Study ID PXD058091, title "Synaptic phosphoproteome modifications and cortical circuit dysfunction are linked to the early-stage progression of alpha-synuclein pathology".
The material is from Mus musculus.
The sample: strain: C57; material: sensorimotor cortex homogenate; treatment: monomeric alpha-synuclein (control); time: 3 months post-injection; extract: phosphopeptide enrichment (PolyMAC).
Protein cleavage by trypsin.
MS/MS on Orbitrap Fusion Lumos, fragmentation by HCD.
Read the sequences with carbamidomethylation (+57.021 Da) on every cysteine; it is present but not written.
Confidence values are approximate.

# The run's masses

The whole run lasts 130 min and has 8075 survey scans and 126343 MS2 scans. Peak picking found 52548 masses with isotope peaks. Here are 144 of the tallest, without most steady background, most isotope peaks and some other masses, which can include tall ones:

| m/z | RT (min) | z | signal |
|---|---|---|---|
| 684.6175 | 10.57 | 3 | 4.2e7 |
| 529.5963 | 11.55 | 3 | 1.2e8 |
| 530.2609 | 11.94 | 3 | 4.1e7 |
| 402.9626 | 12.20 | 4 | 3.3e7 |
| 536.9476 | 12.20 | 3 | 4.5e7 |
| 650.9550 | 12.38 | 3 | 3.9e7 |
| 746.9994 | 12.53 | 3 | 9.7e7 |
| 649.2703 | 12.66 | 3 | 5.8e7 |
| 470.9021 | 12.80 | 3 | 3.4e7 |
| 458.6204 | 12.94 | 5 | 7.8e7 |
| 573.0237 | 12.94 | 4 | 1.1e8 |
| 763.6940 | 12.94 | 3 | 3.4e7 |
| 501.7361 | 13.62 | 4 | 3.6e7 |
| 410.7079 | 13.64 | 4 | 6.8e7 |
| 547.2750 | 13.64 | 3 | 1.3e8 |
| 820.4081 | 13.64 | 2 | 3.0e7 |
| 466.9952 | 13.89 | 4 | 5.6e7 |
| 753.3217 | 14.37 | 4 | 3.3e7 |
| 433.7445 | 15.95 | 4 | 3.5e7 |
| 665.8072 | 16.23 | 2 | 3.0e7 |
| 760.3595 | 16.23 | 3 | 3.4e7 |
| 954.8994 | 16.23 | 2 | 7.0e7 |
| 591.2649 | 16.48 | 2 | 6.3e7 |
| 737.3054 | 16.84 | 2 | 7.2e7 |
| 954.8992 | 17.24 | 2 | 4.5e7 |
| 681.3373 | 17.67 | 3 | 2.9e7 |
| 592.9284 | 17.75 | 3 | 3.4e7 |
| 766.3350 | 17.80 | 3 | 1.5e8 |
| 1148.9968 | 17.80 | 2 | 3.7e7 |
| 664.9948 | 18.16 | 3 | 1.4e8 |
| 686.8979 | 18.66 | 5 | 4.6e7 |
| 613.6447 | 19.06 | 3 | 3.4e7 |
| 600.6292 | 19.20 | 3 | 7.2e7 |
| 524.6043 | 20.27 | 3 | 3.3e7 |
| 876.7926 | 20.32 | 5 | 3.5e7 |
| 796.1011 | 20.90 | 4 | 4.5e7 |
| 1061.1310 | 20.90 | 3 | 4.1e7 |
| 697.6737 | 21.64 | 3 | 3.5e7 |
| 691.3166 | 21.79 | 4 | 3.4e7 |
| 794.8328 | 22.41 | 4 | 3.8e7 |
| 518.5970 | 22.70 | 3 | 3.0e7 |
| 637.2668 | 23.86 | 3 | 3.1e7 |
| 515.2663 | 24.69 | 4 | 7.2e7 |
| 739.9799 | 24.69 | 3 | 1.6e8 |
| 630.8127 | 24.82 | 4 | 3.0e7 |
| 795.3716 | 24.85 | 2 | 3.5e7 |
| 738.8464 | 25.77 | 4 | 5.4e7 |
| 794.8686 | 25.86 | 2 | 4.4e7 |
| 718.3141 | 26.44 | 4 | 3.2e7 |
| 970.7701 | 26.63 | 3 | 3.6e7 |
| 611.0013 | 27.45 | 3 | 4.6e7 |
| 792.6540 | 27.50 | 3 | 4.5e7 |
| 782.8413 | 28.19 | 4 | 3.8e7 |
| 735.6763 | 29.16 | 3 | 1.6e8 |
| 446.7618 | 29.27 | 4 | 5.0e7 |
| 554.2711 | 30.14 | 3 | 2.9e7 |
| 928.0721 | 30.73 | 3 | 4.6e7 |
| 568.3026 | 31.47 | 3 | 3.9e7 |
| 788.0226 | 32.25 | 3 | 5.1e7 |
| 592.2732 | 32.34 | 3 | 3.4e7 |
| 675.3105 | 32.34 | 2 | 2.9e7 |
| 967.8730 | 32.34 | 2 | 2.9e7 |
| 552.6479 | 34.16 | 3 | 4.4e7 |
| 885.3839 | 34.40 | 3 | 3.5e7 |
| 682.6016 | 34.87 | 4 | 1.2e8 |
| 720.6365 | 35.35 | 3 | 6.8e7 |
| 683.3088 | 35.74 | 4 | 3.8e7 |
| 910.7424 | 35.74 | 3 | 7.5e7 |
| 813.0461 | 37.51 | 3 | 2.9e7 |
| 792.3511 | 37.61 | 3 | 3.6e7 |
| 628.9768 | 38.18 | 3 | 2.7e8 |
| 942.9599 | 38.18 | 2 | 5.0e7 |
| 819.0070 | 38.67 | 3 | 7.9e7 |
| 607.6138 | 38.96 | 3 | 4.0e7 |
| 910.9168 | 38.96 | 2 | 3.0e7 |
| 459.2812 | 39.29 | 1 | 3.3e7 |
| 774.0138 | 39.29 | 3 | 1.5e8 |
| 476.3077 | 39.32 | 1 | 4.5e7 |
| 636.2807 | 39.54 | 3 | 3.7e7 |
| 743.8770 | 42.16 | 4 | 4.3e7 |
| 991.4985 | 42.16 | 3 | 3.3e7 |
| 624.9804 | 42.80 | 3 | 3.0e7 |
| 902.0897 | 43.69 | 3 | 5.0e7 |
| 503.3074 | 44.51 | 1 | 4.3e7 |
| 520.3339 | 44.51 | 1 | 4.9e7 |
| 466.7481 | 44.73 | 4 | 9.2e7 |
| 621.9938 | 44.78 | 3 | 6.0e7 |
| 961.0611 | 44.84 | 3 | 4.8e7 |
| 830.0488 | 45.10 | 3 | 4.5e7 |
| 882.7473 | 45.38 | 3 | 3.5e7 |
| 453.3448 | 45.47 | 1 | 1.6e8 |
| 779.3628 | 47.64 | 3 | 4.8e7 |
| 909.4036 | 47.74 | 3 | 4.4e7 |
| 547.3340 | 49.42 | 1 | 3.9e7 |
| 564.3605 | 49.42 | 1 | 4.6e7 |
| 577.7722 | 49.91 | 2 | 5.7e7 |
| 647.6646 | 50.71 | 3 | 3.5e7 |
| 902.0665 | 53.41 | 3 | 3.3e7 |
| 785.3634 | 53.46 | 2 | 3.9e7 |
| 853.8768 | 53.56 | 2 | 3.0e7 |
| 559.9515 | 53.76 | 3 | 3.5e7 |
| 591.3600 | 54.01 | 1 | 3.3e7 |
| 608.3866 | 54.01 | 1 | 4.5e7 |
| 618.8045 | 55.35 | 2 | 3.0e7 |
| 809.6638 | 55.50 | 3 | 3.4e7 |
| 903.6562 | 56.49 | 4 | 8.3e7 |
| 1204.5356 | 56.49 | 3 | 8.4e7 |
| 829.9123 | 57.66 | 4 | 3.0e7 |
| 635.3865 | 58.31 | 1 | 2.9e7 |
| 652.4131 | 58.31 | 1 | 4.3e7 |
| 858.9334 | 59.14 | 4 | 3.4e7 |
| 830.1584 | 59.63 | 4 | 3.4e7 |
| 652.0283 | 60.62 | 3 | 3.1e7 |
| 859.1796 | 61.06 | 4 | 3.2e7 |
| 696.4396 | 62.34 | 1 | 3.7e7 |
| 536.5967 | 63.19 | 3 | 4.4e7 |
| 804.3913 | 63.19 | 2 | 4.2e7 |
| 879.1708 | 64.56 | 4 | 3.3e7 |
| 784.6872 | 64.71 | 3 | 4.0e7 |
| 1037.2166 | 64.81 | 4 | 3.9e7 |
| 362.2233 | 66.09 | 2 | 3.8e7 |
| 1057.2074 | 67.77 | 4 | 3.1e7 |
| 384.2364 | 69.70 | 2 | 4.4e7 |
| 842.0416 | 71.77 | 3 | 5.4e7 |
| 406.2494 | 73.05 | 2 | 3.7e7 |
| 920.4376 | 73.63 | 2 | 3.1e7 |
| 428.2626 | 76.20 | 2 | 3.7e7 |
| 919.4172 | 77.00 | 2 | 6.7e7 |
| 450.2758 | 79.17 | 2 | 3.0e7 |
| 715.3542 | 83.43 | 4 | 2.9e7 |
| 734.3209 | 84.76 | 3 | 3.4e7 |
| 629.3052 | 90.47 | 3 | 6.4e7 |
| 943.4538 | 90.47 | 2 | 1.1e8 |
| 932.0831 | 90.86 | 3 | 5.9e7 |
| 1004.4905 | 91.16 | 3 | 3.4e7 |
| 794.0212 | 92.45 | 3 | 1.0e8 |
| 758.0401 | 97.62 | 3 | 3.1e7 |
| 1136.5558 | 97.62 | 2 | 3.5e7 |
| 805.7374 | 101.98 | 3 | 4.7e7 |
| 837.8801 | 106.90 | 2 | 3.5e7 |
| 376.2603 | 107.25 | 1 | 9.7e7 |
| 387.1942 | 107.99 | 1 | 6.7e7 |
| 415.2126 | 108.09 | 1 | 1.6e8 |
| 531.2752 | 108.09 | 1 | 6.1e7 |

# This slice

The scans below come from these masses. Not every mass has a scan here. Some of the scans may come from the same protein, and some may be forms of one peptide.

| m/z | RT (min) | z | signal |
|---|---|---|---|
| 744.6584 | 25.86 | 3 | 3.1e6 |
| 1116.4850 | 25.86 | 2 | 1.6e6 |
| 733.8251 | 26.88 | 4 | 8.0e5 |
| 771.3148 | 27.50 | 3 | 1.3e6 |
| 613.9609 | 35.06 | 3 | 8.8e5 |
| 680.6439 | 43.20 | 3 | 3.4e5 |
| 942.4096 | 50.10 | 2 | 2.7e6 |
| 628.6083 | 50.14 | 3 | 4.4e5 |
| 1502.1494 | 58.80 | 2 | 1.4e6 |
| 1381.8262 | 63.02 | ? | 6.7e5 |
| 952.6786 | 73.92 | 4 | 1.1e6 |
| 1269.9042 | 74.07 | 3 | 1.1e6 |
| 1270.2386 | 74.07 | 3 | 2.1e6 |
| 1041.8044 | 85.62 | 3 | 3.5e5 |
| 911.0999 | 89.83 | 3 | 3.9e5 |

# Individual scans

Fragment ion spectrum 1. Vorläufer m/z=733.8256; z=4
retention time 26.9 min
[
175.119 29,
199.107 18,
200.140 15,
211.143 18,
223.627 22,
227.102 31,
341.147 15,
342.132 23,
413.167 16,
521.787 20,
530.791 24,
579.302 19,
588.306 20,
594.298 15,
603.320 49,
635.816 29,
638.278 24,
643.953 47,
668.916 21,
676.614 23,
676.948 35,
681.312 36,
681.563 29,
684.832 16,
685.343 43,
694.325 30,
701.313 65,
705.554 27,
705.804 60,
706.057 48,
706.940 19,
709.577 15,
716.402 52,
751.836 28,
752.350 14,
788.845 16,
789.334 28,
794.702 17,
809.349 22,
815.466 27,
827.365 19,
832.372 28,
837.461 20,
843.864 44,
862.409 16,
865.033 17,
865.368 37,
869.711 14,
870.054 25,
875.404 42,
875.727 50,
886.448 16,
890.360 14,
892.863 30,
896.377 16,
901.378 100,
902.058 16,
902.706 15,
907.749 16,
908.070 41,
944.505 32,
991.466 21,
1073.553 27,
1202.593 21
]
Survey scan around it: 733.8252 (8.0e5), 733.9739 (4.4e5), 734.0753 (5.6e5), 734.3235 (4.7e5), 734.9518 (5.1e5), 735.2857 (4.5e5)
Best match: LPENGGNRAEDS(ph)SEGHEEEVLGGRGEK (confidence 50%); else LPENGGNRAEDSS(ph)EGHEEEVLGGRGEK (confidence 40%)
Protein: Receptor-type tyrosine-protein phosphatase-like N (Ptprn, Q60673)
Labelled peaks (first sequence):
[
175.119 29 ?,
199.107 18 ?,
200.140 15 ?,
211.143 18 b2+,
223.627 22 ?,
227.102 31 ?,
341.147 15 ?,
342.132 23 ?,
413.167 16 ?,
521.787 20 ?,
530.791 24 ?,
579.302 19 ?,
588.306 20 ?,
594.298 15 ?,
603.320 49 y6+,
635.816 29 ?,
638.278 24 ?,
643.953 47 ?,
668.916 21 ?,
676.614 23 ?,
676.948 35 ?,
681.312 36 ?,
681.563 29 ?,
684.832 16 ?,
685.343 43 ?,
694.325 30 ?,
701.313 65 ?,
705.554 27 ?,
705.804 60 ?,
706.057 48 ?,
706.940 19 ?,
709.577 15 ?,
716.402 52 y7+,
751.836 28 ?,
752.350 14 ?,
788.845 16 ?,
789.334 28 ?,
794.702 17 ?,
809.349 22 ?,
815.466 27 y8+,
827.365 19 ?,
832.372 28 ?,
837.461 20 ?,
843.864 44 ?,
862.409 16 ?,
865.033 17 y24+++,
865.368 37 y24+++ iso1,
869.711 14 ?,
870.054 25 ?,
875.404 42 ?,
875.727 50 ?,
886.448 16 ?,
890.360 14 ?,
892.863 30 ?,
896.377 16 ?,
901.378 100 ?,
902.058 16 ?,
902.706 15 ?,
907.749 16 ?,
908.070 41 ?,
944.505 32 y9+,
991.466 21 ?,
1073.553 27 y10+,
1202.593 21 y11+
]

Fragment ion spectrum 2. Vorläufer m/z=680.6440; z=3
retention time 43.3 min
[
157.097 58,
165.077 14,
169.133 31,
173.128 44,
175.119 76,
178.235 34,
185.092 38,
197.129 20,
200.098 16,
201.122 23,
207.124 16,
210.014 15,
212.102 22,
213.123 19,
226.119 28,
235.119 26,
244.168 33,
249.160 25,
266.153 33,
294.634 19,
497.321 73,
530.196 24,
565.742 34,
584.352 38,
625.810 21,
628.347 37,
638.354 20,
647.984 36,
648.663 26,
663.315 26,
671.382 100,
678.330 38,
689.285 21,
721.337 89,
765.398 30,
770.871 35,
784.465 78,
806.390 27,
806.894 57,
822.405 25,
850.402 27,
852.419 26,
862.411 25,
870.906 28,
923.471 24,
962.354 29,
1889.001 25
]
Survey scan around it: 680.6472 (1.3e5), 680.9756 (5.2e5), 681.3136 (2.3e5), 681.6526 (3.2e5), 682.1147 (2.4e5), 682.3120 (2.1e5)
Best match: SPSDLS(ph)PES(ph)PVLSSPPKR (confidence 70%); else SPS(ph)DLSPES(ph)PVLSSPPKR (confidence 10%); else something unlisted (confidence 20%)
Protein: Stathmin-3 (Stmn3, O70166)
Labelled peaks (first sequence):
[
157.097 58 a2+,
165.077 14 ?,
169.133 31 ?,
173.128 44 ?,
175.119 76 y1+,
178.235 34 ?,
185.092 38 b2+,
197.129 20 ?,
200.098 16 ?,
201.122 23 ?,
207.124 16 ?,
210.014 15 ?,
212.102 22 ?,
213.123 19 ?,
226.119 28 ?,
235.119 26 ?,
244.168 33 ?,
249.160 25 y4++,
266.153 33 ?,
294.634 19 ?,
497.321 73 y4+,
530.196 24 ?,
565.742 34 ?,
584.352 38 y5+,
625.810 21 ?,
628.347 37 ?,
638.354 20 y12-H3PO4++,
647.984 36 precursor-H3PO4+++,
648.663 26 ?,
663.315 26 ?,
671.382 100 y6+,
678.330 38 y12-H2O++,
689.285 21 ?,
721.337 89 ?,
765.398 30 ?,
770.871 35 ?,
784.465 78 y7+,
806.390 27 ?,
806.894 57 ?,
822.405 25 ?,
850.402 27 ?,
852.419 26 ?,
862.411 25 ?,
870.906 28 ?,
923.471 24 ?,
962.354 29 b9-H3PO4+,
1889.001 25 ?
]

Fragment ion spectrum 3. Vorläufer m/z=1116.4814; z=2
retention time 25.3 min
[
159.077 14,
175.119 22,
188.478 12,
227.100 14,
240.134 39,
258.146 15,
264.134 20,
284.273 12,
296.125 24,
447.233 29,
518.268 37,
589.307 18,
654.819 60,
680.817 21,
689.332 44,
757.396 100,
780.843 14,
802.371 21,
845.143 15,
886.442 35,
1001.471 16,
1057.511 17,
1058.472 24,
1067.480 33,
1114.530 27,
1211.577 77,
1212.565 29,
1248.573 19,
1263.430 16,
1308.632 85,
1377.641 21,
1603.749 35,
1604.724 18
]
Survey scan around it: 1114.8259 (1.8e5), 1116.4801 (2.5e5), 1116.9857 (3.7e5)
Best match: ASVASDPES(ph)PPGGNEPAAASGQR (confidence 99%)
Protein: mRNA cap guanine-N(7) methyltransferase (Rnmt, Q9D0L8)
Labelled peaks:
[
159.077 14 b2+,
175.119 22 y1+,
188.478 12 ?,
227.100 14 ?,
240.134 39 b3-H2O+,
258.146 15 b3+,
264.134 20 ?,
284.273 12 ?,
296.125 24 ?,
447.233 29 y4+,
518.268 37 y5+,
589.307 18 y6+,
654.819 60 y14++,
680.817 21 ?,
689.332 44 y15-H3PO4++,
757.396 100 y8+,
780.843 14 ?,
802.371 21 y17-H3PO4++,
845.143 15 ?,
886.442 35 y9+,
1001.471 16 ?,
1057.511 17 y11+,
1058.472 24 ?,
1067.480 33 precursor-H3PO4++,
1114.530 27 y12+,
1211.577 77 y13+,
1212.565 29 ?,
1248.573 19 ?,
1263.430 16 ?,
1308.632 85 y14+,
1377.641 21 y15-H3PO4+,
1603.749 35 y17-H3PO4+,
1604.724 18 ?
]

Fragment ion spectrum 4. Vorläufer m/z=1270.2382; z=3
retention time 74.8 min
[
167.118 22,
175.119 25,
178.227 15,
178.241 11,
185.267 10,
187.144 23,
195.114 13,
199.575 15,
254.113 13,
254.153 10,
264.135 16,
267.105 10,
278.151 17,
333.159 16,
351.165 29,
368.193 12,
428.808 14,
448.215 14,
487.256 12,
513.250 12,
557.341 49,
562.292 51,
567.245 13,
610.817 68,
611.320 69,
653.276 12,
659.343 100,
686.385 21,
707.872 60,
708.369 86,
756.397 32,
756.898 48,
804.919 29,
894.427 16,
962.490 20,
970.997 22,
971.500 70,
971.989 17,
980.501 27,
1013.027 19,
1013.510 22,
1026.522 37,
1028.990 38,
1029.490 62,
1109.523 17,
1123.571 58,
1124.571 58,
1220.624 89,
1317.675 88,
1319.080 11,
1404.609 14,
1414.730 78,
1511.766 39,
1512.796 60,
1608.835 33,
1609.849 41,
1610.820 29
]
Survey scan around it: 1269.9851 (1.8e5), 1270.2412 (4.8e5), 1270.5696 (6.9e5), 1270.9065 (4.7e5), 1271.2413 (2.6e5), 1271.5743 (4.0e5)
Best match: TLGSQS(ph)FNTSDSTMLTPPSS(ph)PPPPPPPNEEPATLR via the M+1 peak (confidence 10%); else T(ph)LGSQSFNTSDSTMLTPPSS(ph)PPPPPPPNEEPATLR via the M+1 peak (confidence 10%); else TLGSQSFNTS(ph)DSTMLTPPSS(ph)PPPPPPPNEEPATLR via the M+1 peak (confidence 10%); else TLGSQSFNTSDSTMLT(ph)PPSS(ph)PPPPPPPNEEPATLR via the M+1 peak (confidence 10%); else something unlisted (confidence 60%)
Protein: [F-actin]-monooxygenase MICAL3 (Mical3, Q8CJ19), if the peptide is right
Labelled peaks (first sequence):
[
167.118 22 int(PP-CO),
175.119 25 y1+,
178.227 15 ?,
178.241 11 ?,
185.267 10 ?,
187.144 23 a2+,
195.114 13 int(PP),
199.575 15 ?,
254.113 13 ?,
254.153 10 b3-H2O+,
264.135 16 ?,
267.105 10 ?,
278.151 17 ?,
333.159 16 ?,
351.165 29 ?,
368.193 12 ?,
428.808 14 ?,
448.215 14 ?,
487.256 12 b5+,
513.250 12 ?,
557.341 49 y5+,
562.292 51 y10++,
567.245 13 int(PPNEE),
610.817 68 y11++,
611.320 69 y11++ iso1,
653.276 12 ?,
659.343 100 y12++,
686.385 21 y6+,
707.872 60 y13++,
708.369 86 y13++ iso1,
756.397 32 y14++,
756.898 48 y14++ iso1,
804.919 29 y15++,
894.427 16 ?,
962.490 20 ?,
970.997 22 ?,
971.500 70 ?,
971.989 17 ?,
980.501 27 ?,
1013.027 19 ?,
1013.510 22 ?,
1026.522 37 y9+,
1028.990 38 y19++,
1029.490 62 y19++ iso1,
1109.523 17 ?,
1123.571 58 y10+,
1124.571 58 y10+ iso1,
1220.624 89 y11+,
1317.675 88 y12+,
1319.080 11 ?,
1404.609 14 ?,
1414.730 78 y13+,
1511.766 39 y14+,
1512.796 60 ?,
1608.835 33 y15+,
1609.849 41 y15+ iso1,
1610.820 29 ?
]

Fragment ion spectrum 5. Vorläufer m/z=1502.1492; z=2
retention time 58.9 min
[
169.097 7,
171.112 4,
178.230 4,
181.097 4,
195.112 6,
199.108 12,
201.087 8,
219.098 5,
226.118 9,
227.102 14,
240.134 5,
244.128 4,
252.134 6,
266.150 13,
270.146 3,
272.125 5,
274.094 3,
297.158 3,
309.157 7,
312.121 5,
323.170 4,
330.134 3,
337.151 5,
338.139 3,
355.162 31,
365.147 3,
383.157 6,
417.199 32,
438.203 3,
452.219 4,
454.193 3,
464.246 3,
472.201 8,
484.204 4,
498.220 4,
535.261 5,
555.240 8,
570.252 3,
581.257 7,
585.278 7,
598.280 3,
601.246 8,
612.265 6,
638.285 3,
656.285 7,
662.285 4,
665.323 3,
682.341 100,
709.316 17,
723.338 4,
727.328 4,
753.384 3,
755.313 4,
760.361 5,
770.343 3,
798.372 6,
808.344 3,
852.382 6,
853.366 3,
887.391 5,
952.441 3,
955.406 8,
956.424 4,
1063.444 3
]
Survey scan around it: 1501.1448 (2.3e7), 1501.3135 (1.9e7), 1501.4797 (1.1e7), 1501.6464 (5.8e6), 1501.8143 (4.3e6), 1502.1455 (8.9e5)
Best match: AEAEGPGGGGGGLQPRHGDS(ph)M(ox)S(ph)KPVDHVK (confidence 55%); else something unlisted (confidence 45%)
Protein: Sox21 protein (Sox21, Q6P569), if the peptide is right
Labelled peaks:
[
169.097 7 ?,
171.112 4 ?,
178.230 4 ?,
181.097 4 ?,
195.112 6 ?,
199.108 12 ?,
201.087 8 b2+,
219.098 5 ?,
226.118 9 ?,
227.102 14 ?,
240.134 5 ?,
244.128 4 a3+,
252.134 6 ?,
266.150 13 ?,
270.146 3 ?,
272.125 5 b3+,
274.094 3 ?,
297.158 3 ?,
309.157 7 ?,
312.121 5 ?,
323.170 4 ?,
330.134 3 ?,
337.151 5 ?,
338.139 3 ?,
355.162 31 ?,
365.147 3 ?,
383.157 6 b4-H2O+,
417.199 32 ?,
438.203 3 ?,
452.219 4 ?,
454.193 3 ?,
464.246 3 ?,
472.201 8 ?,
484.204 4 ?,
498.220 4 ?,
535.261 5 ?,
555.240 8 b6+,
570.252 3 ?,
581.257 7 ?,
585.278 7 ?,
598.280 3 ?,
601.246 8 ?,
612.265 6 b7+,
638.285 3 ?,
656.285 7 ?,
662.285 4 ?,
665.323 3 ?,
682.341 100 ?,
709.316 17 ?,
723.338 4 ?,
727.328 4 ?,
753.384 3 ?,
755.313 4 ?,
760.361 5 ?,
770.343 3 ?,
798.372 6 ?,
808.344 3 ?,
852.382 6 ?,
853.366 3 ?,
887.391 5 ?,
952.441 3 ?,
955.406 8 ?,
956.424 4 ?,
1063.444 3 ?
]

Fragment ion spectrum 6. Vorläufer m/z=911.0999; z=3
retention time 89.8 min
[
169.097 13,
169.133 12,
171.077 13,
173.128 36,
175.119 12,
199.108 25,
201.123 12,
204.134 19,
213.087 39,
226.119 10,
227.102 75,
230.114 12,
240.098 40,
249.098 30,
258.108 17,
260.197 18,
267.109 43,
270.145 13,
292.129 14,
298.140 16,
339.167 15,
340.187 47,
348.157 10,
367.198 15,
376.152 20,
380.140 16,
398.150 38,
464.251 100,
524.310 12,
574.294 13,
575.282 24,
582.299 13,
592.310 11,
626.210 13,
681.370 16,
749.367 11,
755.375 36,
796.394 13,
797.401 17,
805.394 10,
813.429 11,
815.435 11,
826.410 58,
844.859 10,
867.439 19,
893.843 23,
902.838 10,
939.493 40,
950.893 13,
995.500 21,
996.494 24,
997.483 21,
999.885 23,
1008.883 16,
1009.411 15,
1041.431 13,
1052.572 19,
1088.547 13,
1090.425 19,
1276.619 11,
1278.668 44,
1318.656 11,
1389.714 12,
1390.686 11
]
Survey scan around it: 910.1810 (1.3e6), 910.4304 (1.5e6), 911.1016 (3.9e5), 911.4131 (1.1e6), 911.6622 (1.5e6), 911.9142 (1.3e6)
Best match: SLSTSGESLY(ph)HVLGLDKNATSDDIK via the M+1 peak (confidence 35%); else SLS(ph)TSGESLYHVLGLDKNATSDDIK via the M+1 peak (confidence 15%); else S(ph)LSTSGESLYHVLGLDKNATSDDIK via the M+1 peak (confidence 5%); else SLSTS(ph)GESLYHVLGLDKNATSDDIK via the M+1 peak (confidence 5%); else something unlisted (confidence 40%)
Protein: DnaJ homolog subfamily C member 5 (Dnajc5, P60904), if the peptide is right
Labelled peaks (first sequence):
[
169.097 13 ?,
169.133 12 ?,
171.077 13 ?,
173.128 36 a2+,
175.119 12 ?,
199.108 25 ?,
201.123 12 b2+,
204.134 19 ?,
213.087 39 ?,
226.119 10 ?,
227.102 75 ?,
230.114 12 ?,
240.098 40 ?,
249.098 30 ?,
258.108 17 ?,
260.197 18 y2+,
267.109 43 ?,
270.145 13 b3-H2O+,
292.129 14 ?,
298.140 16 ?,
339.167 15 ?,
340.187 47 ?,
348.157 10 ?,
367.198 15 ?,
376.152 20 ?,
380.140 16 ?,
398.150 38 ?,
464.251 100 ?,
524.310 12 ?,
574.294 13 ?,
575.282 24 ?,
582.299 13 ?,
592.310 11 ?,
626.210 13 ?,
681.370 16 ?,
749.367 11 y7+,
755.375 36 ?,
796.394 13 ?,
797.401 17 ?,
805.394 10 ?,
813.429 11 y15++,
815.435 11 ?,
826.410 58 ?,
844.859 10 ?,
867.439 19 ?,
893.843 23 ?,
902.838 10 ?,
939.493 40 ?,
950.893 13 ?,
995.500 21 ?,
996.494 24 ?,
997.483 21 ?,
999.885 23 ?,
1008.883 16 ?,
1009.411 15 ?,
1041.431 13 ?,
1052.572 19 ?,
1088.547 13 ?,
1090.425 19 ?,
1276.619 11 ?,
1278.668 44 ?,
1318.656 11 ?,
1389.714 12 y13+,
1390.686 11 ?
]

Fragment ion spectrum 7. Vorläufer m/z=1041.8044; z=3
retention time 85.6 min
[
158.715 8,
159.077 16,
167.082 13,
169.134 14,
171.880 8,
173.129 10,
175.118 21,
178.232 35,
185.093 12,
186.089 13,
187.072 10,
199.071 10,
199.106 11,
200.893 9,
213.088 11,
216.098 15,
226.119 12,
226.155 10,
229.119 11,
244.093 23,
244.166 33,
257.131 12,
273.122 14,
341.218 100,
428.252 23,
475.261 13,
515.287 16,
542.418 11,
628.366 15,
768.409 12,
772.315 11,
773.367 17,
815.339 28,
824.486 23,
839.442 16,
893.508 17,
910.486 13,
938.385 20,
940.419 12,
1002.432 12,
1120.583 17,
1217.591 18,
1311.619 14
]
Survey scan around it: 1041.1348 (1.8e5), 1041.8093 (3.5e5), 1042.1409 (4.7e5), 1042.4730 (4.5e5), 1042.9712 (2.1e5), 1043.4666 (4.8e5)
Best match: ASGQSFEVILKS(ph)PSDLS(ph)PES(ph)PVLSSPPK (confidence 35%); else ASGQS(ph)FEVILKSPSDLS(ph)PES(ph)PVLSSPPK (confidence 20%); else ASGQS(ph)FEVILKS(ph)PSDLSPES(ph)PVLSSPPK (confidence 10%); else ASGQSFEVILKSPS(ph)DLS(ph)PES(ph)PVLSSPPK (confidence 10%); else something unlisted (confidence 25%)
Protein: Stathmin-3 (Stmn3, O70166), if the peptide is right
Labelled peaks (first sequence):
[
158.715 8 ?,
159.077 16 b2+,
167.082 13 ?,
169.134 14 ?,
171.880 8 ?,
173.129 10 ?,
175.118 21 ?,
178.232 35 ?,
185.093 12 ?,
186.089 13 ?,
187.072 10 ?,
199.071 10 ?,
199.106 11 ?,
200.893 9 ?,
213.088 11 ?,
216.098 15 b3+,
226.119 12 ?,
226.155 10 y2-H2O+,
229.119 11 ?,
244.093 23 ?,
244.166 33 y2+,
257.131 12 ?,
273.122 14 ?,
341.218 100 y3+,
428.252 23 y4+,
475.261 13 ?,
515.287 16 y5+,
542.418 11 ?,
628.366 15 y6+,
768.409 12 ?,
772.315 11 ?,
773.367 17 ?,
815.339 28 ?,
824.486 23 y8+,
839.442 16 ?,
893.508 17 y9-H3PO4+,
910.486 13 ?,
938.385 20 ?,
940.419 12 ?,
1002.432 12 b18++,
1120.583 17 ?,
1217.591 18 y11+,
1311.619 14 ?
]

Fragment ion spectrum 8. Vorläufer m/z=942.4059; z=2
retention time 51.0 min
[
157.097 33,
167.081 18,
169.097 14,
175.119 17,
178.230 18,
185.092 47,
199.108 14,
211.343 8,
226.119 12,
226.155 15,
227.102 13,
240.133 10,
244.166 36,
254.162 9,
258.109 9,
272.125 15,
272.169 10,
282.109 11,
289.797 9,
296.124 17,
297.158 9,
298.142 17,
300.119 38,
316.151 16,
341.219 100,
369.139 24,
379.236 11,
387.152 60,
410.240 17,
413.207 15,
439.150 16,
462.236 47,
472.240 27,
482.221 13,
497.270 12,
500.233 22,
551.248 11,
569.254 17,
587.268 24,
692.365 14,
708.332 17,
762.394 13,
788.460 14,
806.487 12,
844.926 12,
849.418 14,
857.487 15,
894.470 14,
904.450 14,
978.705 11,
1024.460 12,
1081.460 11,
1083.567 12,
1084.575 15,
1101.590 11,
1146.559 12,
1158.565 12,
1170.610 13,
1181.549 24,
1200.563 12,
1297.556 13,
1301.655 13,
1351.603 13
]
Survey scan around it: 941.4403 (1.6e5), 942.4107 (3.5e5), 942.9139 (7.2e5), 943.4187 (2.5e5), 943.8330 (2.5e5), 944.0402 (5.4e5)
Best match: SPSDLSPES(ph)PVLSS(ph)PPK (confidence 95%)
Protein: Stathmin-3 (Stmn3, O70166)
Labelled peaks:
[
157.097 33 a2+,
167.081 18 b2-H2O+,
169.097 14 ?,
175.119 17 ?,
178.230 18 ?,
185.092 47 b2+,
199.108 14 int(PE-CO),
211.343 8 ?,
226.119 12 ?,
226.155 15 y2-H2O+,
227.102 13 int(PE),
240.133 10 ?,
244.166 36 y2+,
254.162 9 ?,
258.109 9 ?,
272.125 15 b3+,
272.169 10 ?,
282.109 11 int(PSD-H2O),
289.797 9 ?,
296.124 17 ?,
297.158 9 ?,
298.142 17 int(SDL-H2O),
300.119 38 int(PSD),
316.151 16 int(SDL),
341.219 100 y3+,
369.139 24 b4-H2O+,
379.236 11 ?,
387.152 60 b4+,
410.240 17 y4-H3PO4+,
413.207 15 int(PSDL),
439.150 16 ?,
462.236 47 ?,
472.240 27 a5+,
482.221 13 b5-H2O+,
497.270 12 y5-H3PO4+,
500.233 22 b5+,
551.248 11 ?,
569.254 17 b6-H2O+,
587.268 24 b6+,
692.365 14 ?,
708.332 17 y6+,
762.394 13 ?,
788.460 14 ?,
806.487 12 y8-H3PO4+,
844.926 12 ?,
849.418 14 ?,
857.487 15 ?,
894.470 14 ?,
904.450 14 y8+,
978.705 11 ?,
1024.460 12 ?,
1081.460 11 ?,
1083.567 12 ?,
1084.575 15 ?,
1101.590 11 ?,
1146.559 12 ?,
1158.565 12 ?,
1170.610 13 ?,
1181.549 24 ?,
1200.563 12 ?,
1297.556 13 y11+,
1301.655 13 ?,
1351.603 13 ?
]

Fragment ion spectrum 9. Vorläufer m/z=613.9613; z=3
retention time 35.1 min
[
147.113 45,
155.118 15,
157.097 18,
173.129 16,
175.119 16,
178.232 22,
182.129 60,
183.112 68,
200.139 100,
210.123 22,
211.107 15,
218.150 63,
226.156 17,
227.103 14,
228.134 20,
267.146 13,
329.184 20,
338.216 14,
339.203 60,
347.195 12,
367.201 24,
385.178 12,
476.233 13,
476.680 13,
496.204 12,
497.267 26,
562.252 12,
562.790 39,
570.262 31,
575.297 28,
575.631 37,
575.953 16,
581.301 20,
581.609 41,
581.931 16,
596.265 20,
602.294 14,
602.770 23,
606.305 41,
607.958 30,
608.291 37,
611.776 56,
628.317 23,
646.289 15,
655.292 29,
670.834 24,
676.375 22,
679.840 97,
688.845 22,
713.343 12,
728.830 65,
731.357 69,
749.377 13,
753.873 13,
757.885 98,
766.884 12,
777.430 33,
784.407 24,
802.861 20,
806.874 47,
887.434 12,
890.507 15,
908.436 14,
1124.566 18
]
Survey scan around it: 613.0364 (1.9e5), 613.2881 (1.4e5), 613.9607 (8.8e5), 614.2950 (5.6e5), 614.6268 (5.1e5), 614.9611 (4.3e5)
Best match: QVGVFSPARS(ph)PGTEEAK (confidence 98%)
Protein: [F-actin]-monooxygenase MICAL3 (Mical3, Q8CJ19)
Labelled peaks:
[
147.113 45 y1+,
155.118 15 ?,
157.097 18 int(VG),
173.129 16 ?,
175.119 16 ?,
178.232 22 ?,
182.129 60 ?,
183.112 68 ?,
200.139 100 a2+,
210.123 22 b2-H2O+,
211.107 15 b2-NH3+,
218.150 63 y2+,
226.156 17 ?,
227.103 14 ?,
228.134 20 b2+,
267.146 13 b3-H2O+,
329.184 20 y3-H2O+,
338.216 14 ?,
339.203 60 ?,
347.195 12 y3+,
367.201 24 b4-NH3+,
385.178 12 ?,
476.233 13 y4+,
476.680 13 ?,
496.204 12 ?,
497.267 26 ?,
562.252 12 ?,
562.790 39 y11-H3PO4++,
570.262 31 ?,
575.297 28 ?,
575.631 37 ?,
575.953 16 ?,
581.301 20 precursor-H3PO4+++,
581.609 41 ?,
581.931 16 ?,
596.265 20 ?,
602.294 14 ?,
602.770 23 y11-H2O++,
606.305 41 y12-H3PO4++,
607.958 30 precursor-H2O+++,
608.291 37 precursor-H2O+++ iso1,
611.776 56 y11++,
628.317 23 ?,
646.289 15 y12-H2O++,
655.292 29 y12++,
670.834 24 ?,
676.375 22 ?,
679.840 97 y13-H3PO4++,
688.845 22 ?,
713.343 12 y7-H2O+,
728.830 65 y13++,
731.357 69 y7+,
749.377 13 ?,
753.873 13 ?,
757.885 98 y15-H3PO4++,
766.884 12 ?,
777.430 33 ?,
784.407 24 ?,
802.861 20 b15-H2O++,
806.874 47 y15++,
887.434 12 ?,
890.507 15 ?,
908.436 14 ?,
1124.566 18 y11-H3PO4+
]

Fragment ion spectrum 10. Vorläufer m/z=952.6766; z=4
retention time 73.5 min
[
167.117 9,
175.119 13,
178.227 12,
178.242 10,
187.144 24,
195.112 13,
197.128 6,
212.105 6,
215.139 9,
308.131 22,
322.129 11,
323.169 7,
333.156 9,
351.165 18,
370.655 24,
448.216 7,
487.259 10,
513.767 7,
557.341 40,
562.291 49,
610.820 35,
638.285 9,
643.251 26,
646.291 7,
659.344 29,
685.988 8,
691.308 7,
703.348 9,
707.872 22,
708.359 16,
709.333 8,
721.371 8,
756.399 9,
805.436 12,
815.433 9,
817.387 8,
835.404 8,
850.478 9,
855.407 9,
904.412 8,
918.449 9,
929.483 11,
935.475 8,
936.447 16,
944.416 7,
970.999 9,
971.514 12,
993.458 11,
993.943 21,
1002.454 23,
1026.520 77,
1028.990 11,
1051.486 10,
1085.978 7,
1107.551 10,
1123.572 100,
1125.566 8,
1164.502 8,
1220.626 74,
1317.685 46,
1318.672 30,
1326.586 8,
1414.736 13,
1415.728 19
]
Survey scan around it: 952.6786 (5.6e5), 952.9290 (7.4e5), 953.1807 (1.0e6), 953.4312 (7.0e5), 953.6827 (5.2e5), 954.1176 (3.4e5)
Best match: TLGSQSFNTSDSTMLT(ph)PPSS(ph)PPPPPPPNEEPATLR (confidence 55%); else TLGSQSFNTSDSTMLT(ph)PPS(ph)SPPPPPPPNEEPATLR (confidence 15%); else something unlisted (confidence 30%)
Protein: [F-actin]-monooxygenase MICAL3 (Mical3, Q8CJ19), if the peptide is right
Labelled peaks (first sequence):
[
167.117 9 int(PP-CO),
175.119 13 y1+,
178.227 12 ?,
178.242 10 ?,
187.144 24 a2+,
195.112 13 int(PP),
197.128 6 b2-H2O+,
212.105 6 int(PN),
215.139 9 b2+,
308.131 22 ?,
322.129 11 ?,
323.169 7 ?,
333.156 9 ?,
351.165 18 ?,
370.655 24 ?,
448.216 7 ?,
487.259 10 b5+,
513.767 7 y9++,
557.341 40 y5+,
562.291 49 y10++,
610.820 35 y11++,
638.285 9 ?,
643.251 26 int(PPSS(ph)PP),
646.291 7 ?,
659.344 29 y12++,
685.988 8 ?,
691.308 7 ?,
703.348 9 b7-H2O+,
707.872 22 y13++,
708.359 16 ?,
709.333 8 ?,
721.371 8 ?,
756.399 9 y14++,
805.436 12 ?,
815.433 9 y7+,
817.387 8 b8-H2O+,
835.404 8 b8+,
850.478 9 ?,
855.407 9 ?,
904.412 8 ?,
918.449 9 b9-H2O+,
929.483 11 y8+,
935.475 8 ?,
936.447 16 b9+,
944.416 7 ?,
970.999 9 ?,
971.514 12 ?,
993.458 11 ?,
993.943 21 ?,
1002.454 23 ?,
1026.520 77 y9+,
1028.990 11 y19++,
1051.486 10 ?,
1085.978 7 ?,
1107.551 10 ?,
1123.572 100 y10+,
1125.566 8 ?,
1164.502 8 ?,
1220.626 74 y11+,
1317.685 46 y12+,
1318.672 30 ?,
1326.586 8 b13+,
1414.736 13 y13+,
1415.728 19 y13+ iso1
]

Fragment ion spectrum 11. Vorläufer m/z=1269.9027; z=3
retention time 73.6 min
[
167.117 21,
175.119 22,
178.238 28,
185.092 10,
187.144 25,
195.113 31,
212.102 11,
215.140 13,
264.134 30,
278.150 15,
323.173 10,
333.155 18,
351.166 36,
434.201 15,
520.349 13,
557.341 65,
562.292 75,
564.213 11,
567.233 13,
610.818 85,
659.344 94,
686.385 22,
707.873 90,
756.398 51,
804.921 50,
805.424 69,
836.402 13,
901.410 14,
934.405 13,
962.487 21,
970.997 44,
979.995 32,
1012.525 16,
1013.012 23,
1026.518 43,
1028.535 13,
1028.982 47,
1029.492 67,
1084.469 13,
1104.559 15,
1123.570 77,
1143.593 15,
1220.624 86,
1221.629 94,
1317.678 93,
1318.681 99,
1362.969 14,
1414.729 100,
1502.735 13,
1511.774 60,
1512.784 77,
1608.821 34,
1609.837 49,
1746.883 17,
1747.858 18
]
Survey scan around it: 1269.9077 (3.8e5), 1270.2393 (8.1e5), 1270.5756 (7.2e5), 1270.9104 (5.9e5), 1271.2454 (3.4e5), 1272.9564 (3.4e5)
Best match: TLGSQS(ph)FNTSDSTMLTPPSS(ph)PPPPPPPNEEPATLR (confidence 15%); else TLGS(ph)QSFNTSDSTMLTPPSS(ph)PPPPPPPNEEPATLR (confidence 10%); else TLGSQSFNTS(ph)DSTMLTPPSS(ph)PPPPPPPNEEPATLR (confidence 10%); else TLGSQSFNTSDSTMLT(ph)PPSS(ph)PPPPPPPNEEPATLR (confidence 5%); else something unlisted (confidence 60%)
Protein: [F-actin]-monooxygenase MICAL3 (Mical3, Q8CJ19), if the peptide is right
Labelled peaks (first sequence):
[
167.117 21 int(PP-CO),
175.119 22 y1+,
178.238 28 ?,
185.092 10 int(PS),
187.144 25 a2+,
195.113 31 int(PP),
212.102 11 int(PN),
215.140 13 b2+,
264.134 30 ?,
278.150 15 ?,
323.173 10 ?,
333.155 18 ?,
351.166 36 ?,
434.201 15 ?,
520.349 13 ?,
557.341 65 y5+,
562.292 75 y10++,
564.213 11 ?,
567.233 13 ?,
610.818 85 y11++,
659.344 94 y12++,
686.385 22 y6+,
707.873 90 y13++,
756.398 51 y14++,
804.921 50 y15++,
805.424 69 y15++ iso1,
836.402 13 ?,
901.410 14 ?,
934.405 13 ?,
962.487 21 ?,
970.997 44 ?,
979.995 32 y19-H3PO4++,
1012.525 16 ?,
1013.012 23 ?,
1026.518 43 y9+,
1028.535 13 ?,
1028.982 47 y19++,
1029.492 67 y19++ iso1,
1084.469 13 ?,
1104.559 15 ?,
1123.570 77 y10+,
1143.593 15 ?,
1220.624 86 y11+,
1221.629 94 y11+ iso1,
1317.678 93 y12+,
1318.681 99 y12+ iso1,
1362.969 14 ?,
1414.729 100 y13+,
1502.735 13 ?,
1511.774 60 y14+,
1512.784 77 y14+ iso1,
1608.821 34 y15+,
1609.837 49 y15+ iso1,
1746.883 17 ?,
1747.858 18 ?
]

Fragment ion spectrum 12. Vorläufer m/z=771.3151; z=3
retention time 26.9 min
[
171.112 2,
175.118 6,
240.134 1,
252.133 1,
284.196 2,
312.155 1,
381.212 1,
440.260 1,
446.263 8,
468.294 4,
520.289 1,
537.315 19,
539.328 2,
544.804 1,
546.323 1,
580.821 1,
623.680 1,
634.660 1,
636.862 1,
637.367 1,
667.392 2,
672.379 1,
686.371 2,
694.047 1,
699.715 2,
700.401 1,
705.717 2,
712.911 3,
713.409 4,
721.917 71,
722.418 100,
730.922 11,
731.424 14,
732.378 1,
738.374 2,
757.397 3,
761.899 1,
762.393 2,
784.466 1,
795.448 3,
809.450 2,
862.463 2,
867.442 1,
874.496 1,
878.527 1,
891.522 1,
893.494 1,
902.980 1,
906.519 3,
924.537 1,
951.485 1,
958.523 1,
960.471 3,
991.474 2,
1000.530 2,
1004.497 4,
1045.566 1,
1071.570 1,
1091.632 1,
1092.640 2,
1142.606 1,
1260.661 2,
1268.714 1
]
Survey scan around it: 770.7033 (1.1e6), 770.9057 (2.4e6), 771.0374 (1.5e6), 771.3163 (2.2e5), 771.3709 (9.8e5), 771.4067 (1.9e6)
Best match: ASVAS(ph)DPES(ph)PPGGNEPAAASGQR (confidence 20%); else ASVASDPES(ph)PPGGNEPAAAS(ph)GQR (confidence 15%); else AS(ph)VASDPES(ph)PPGGNEPAAASGQR (confidence 10%); else ASVAS(ph)DPESPPGGNEPAAAS(ph)GQR (confidence 5%); else something unlisted (confidence 50%)
Protein: mRNA cap guanine-N(7) methyltransferase (Rnmt, Q9D0L8), if the peptide is right
Labelled peaks (first sequence):
[
171.112 2 ?,
175.118 6 y1+,
240.134 1 b3-H2O+,
252.133 1 ?,
284.196 2 ?,
312.155 1 ?,
381.212 1 ?,
440.260 1 ?,
446.263 8 ?,
468.294 4 ?,
520.289 1 ?,
537.315 19 ?,
539.328 2 ?,
544.804 1 ?,
546.323 1 ?,
580.821 1 ?,
623.680 1 ?,
634.660 1 ?,
636.862 1 ?,
637.367 1 ?,
667.392 2 ?,
672.379 1 ?,
686.371 2 ?,
694.047 1 ?,
699.715 2 ?,
700.401 1 ?,
705.717 2 ?,
712.911 3 ?,
713.409 4 ?,
721.917 71 ?,
722.418 100 ?,
730.922 11 ?,
731.424 14 ?,
732.378 1 ?,
738.374 2 ?,
757.397 3 y8+,
761.899 1 ?,
762.393 2 ?,
784.466 1 ?,
795.448 3 ?,
809.450 2 ?,
862.463 2 ?,
867.442 1 ?,
874.496 1 ?,
878.527 1 ?,
891.522 1 ?,
893.494 1 ?,
902.980 1 ?,
906.519 3 ?,
924.537 1 ?,
951.485 1 ?,
958.523 1 ?,
960.471 3 ?,
991.474 2 ?,
1000.530 2 ?,
1004.497 4 ?,
1045.566 1 ?,
1071.570 1 ?,
1091.632 1 ?,
1092.640 2 ?,
1142.606 1 ?,
1260.661 2 ?,
1268.714 1 ?
]

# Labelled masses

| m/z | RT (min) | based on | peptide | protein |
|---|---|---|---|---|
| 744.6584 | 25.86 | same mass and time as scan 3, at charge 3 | ASVASDPES(ph)PPGGNEPAAASGQR | Rnmt |
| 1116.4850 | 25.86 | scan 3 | ASVASDPES(ph)PPGGNEPAAASGQR | Rnmt |
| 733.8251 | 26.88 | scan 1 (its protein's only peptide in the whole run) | LPENGGNRAEDS(ph)SEGHEEEVLGGRGEK (site uncertain) | Ptprn (rests on one peptide) |
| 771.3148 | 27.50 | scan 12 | ASVAS(ph)DPES(ph)PPGGNEPAAASGQR (only a guess) | Rnmt, if the peptide is right |
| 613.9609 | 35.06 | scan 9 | QVGVFSPARS(ph)PGTEEAK | Mical3 |
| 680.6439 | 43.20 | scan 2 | SPSDLS(ph)PES(ph)PVLSSPPKR (site uncertain) | Stmn3 |
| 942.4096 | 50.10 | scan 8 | SPSDLSPES(ph)PVLSS(ph)PPK | Stmn3 |
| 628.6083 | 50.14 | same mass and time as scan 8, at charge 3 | SPSDLSPES(ph)PVLSS(ph)PPK | Stmn3 |
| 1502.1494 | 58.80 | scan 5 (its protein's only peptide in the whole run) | AEAEGPGGGGGGLQPRHGDS(ph)M(ox)S(ph)KPVDHVK (uncertain) | Sox21, if the peptide is right (rests on one peptide) |
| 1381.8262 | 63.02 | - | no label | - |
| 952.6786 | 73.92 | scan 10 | TLGSQSFNTSDSTMLT(ph)PPSS(ph)PPPPPPPNEEPATLR (uncertain) | Mical3, if the peptide is right |
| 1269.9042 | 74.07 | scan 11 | TLGSQS(ph)FNTSDSTMLTPPSS(ph)PPPPPPPNEEPATLR (only a guess) | Mical3, if the peptide is right |
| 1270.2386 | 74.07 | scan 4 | TLGSQS(ph)FNTSDSTMLTPPSS(ph)PPPPPPPNEEPATLR via the M+1 peak (only a guess) | Mical3, if the peptide is right |
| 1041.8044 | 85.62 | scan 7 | ASGQSFEVILKS(ph)PSDLS(ph)PES(ph)PVLSSPPK (only a guess) | Stmn3, if the peptide is right |
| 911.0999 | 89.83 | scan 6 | SLSTSGESLY(ph)HVLGLDKNATSDDIK via the M+1 peak (only a guess) | Dnajc5, if the peptide is right |

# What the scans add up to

- Scans 2 and 8: 2 peptides of Stathmin-3 (Stmn3, O70166). These scans cover residues 60-77 of its 180 residues. Scan 7 may belong here too.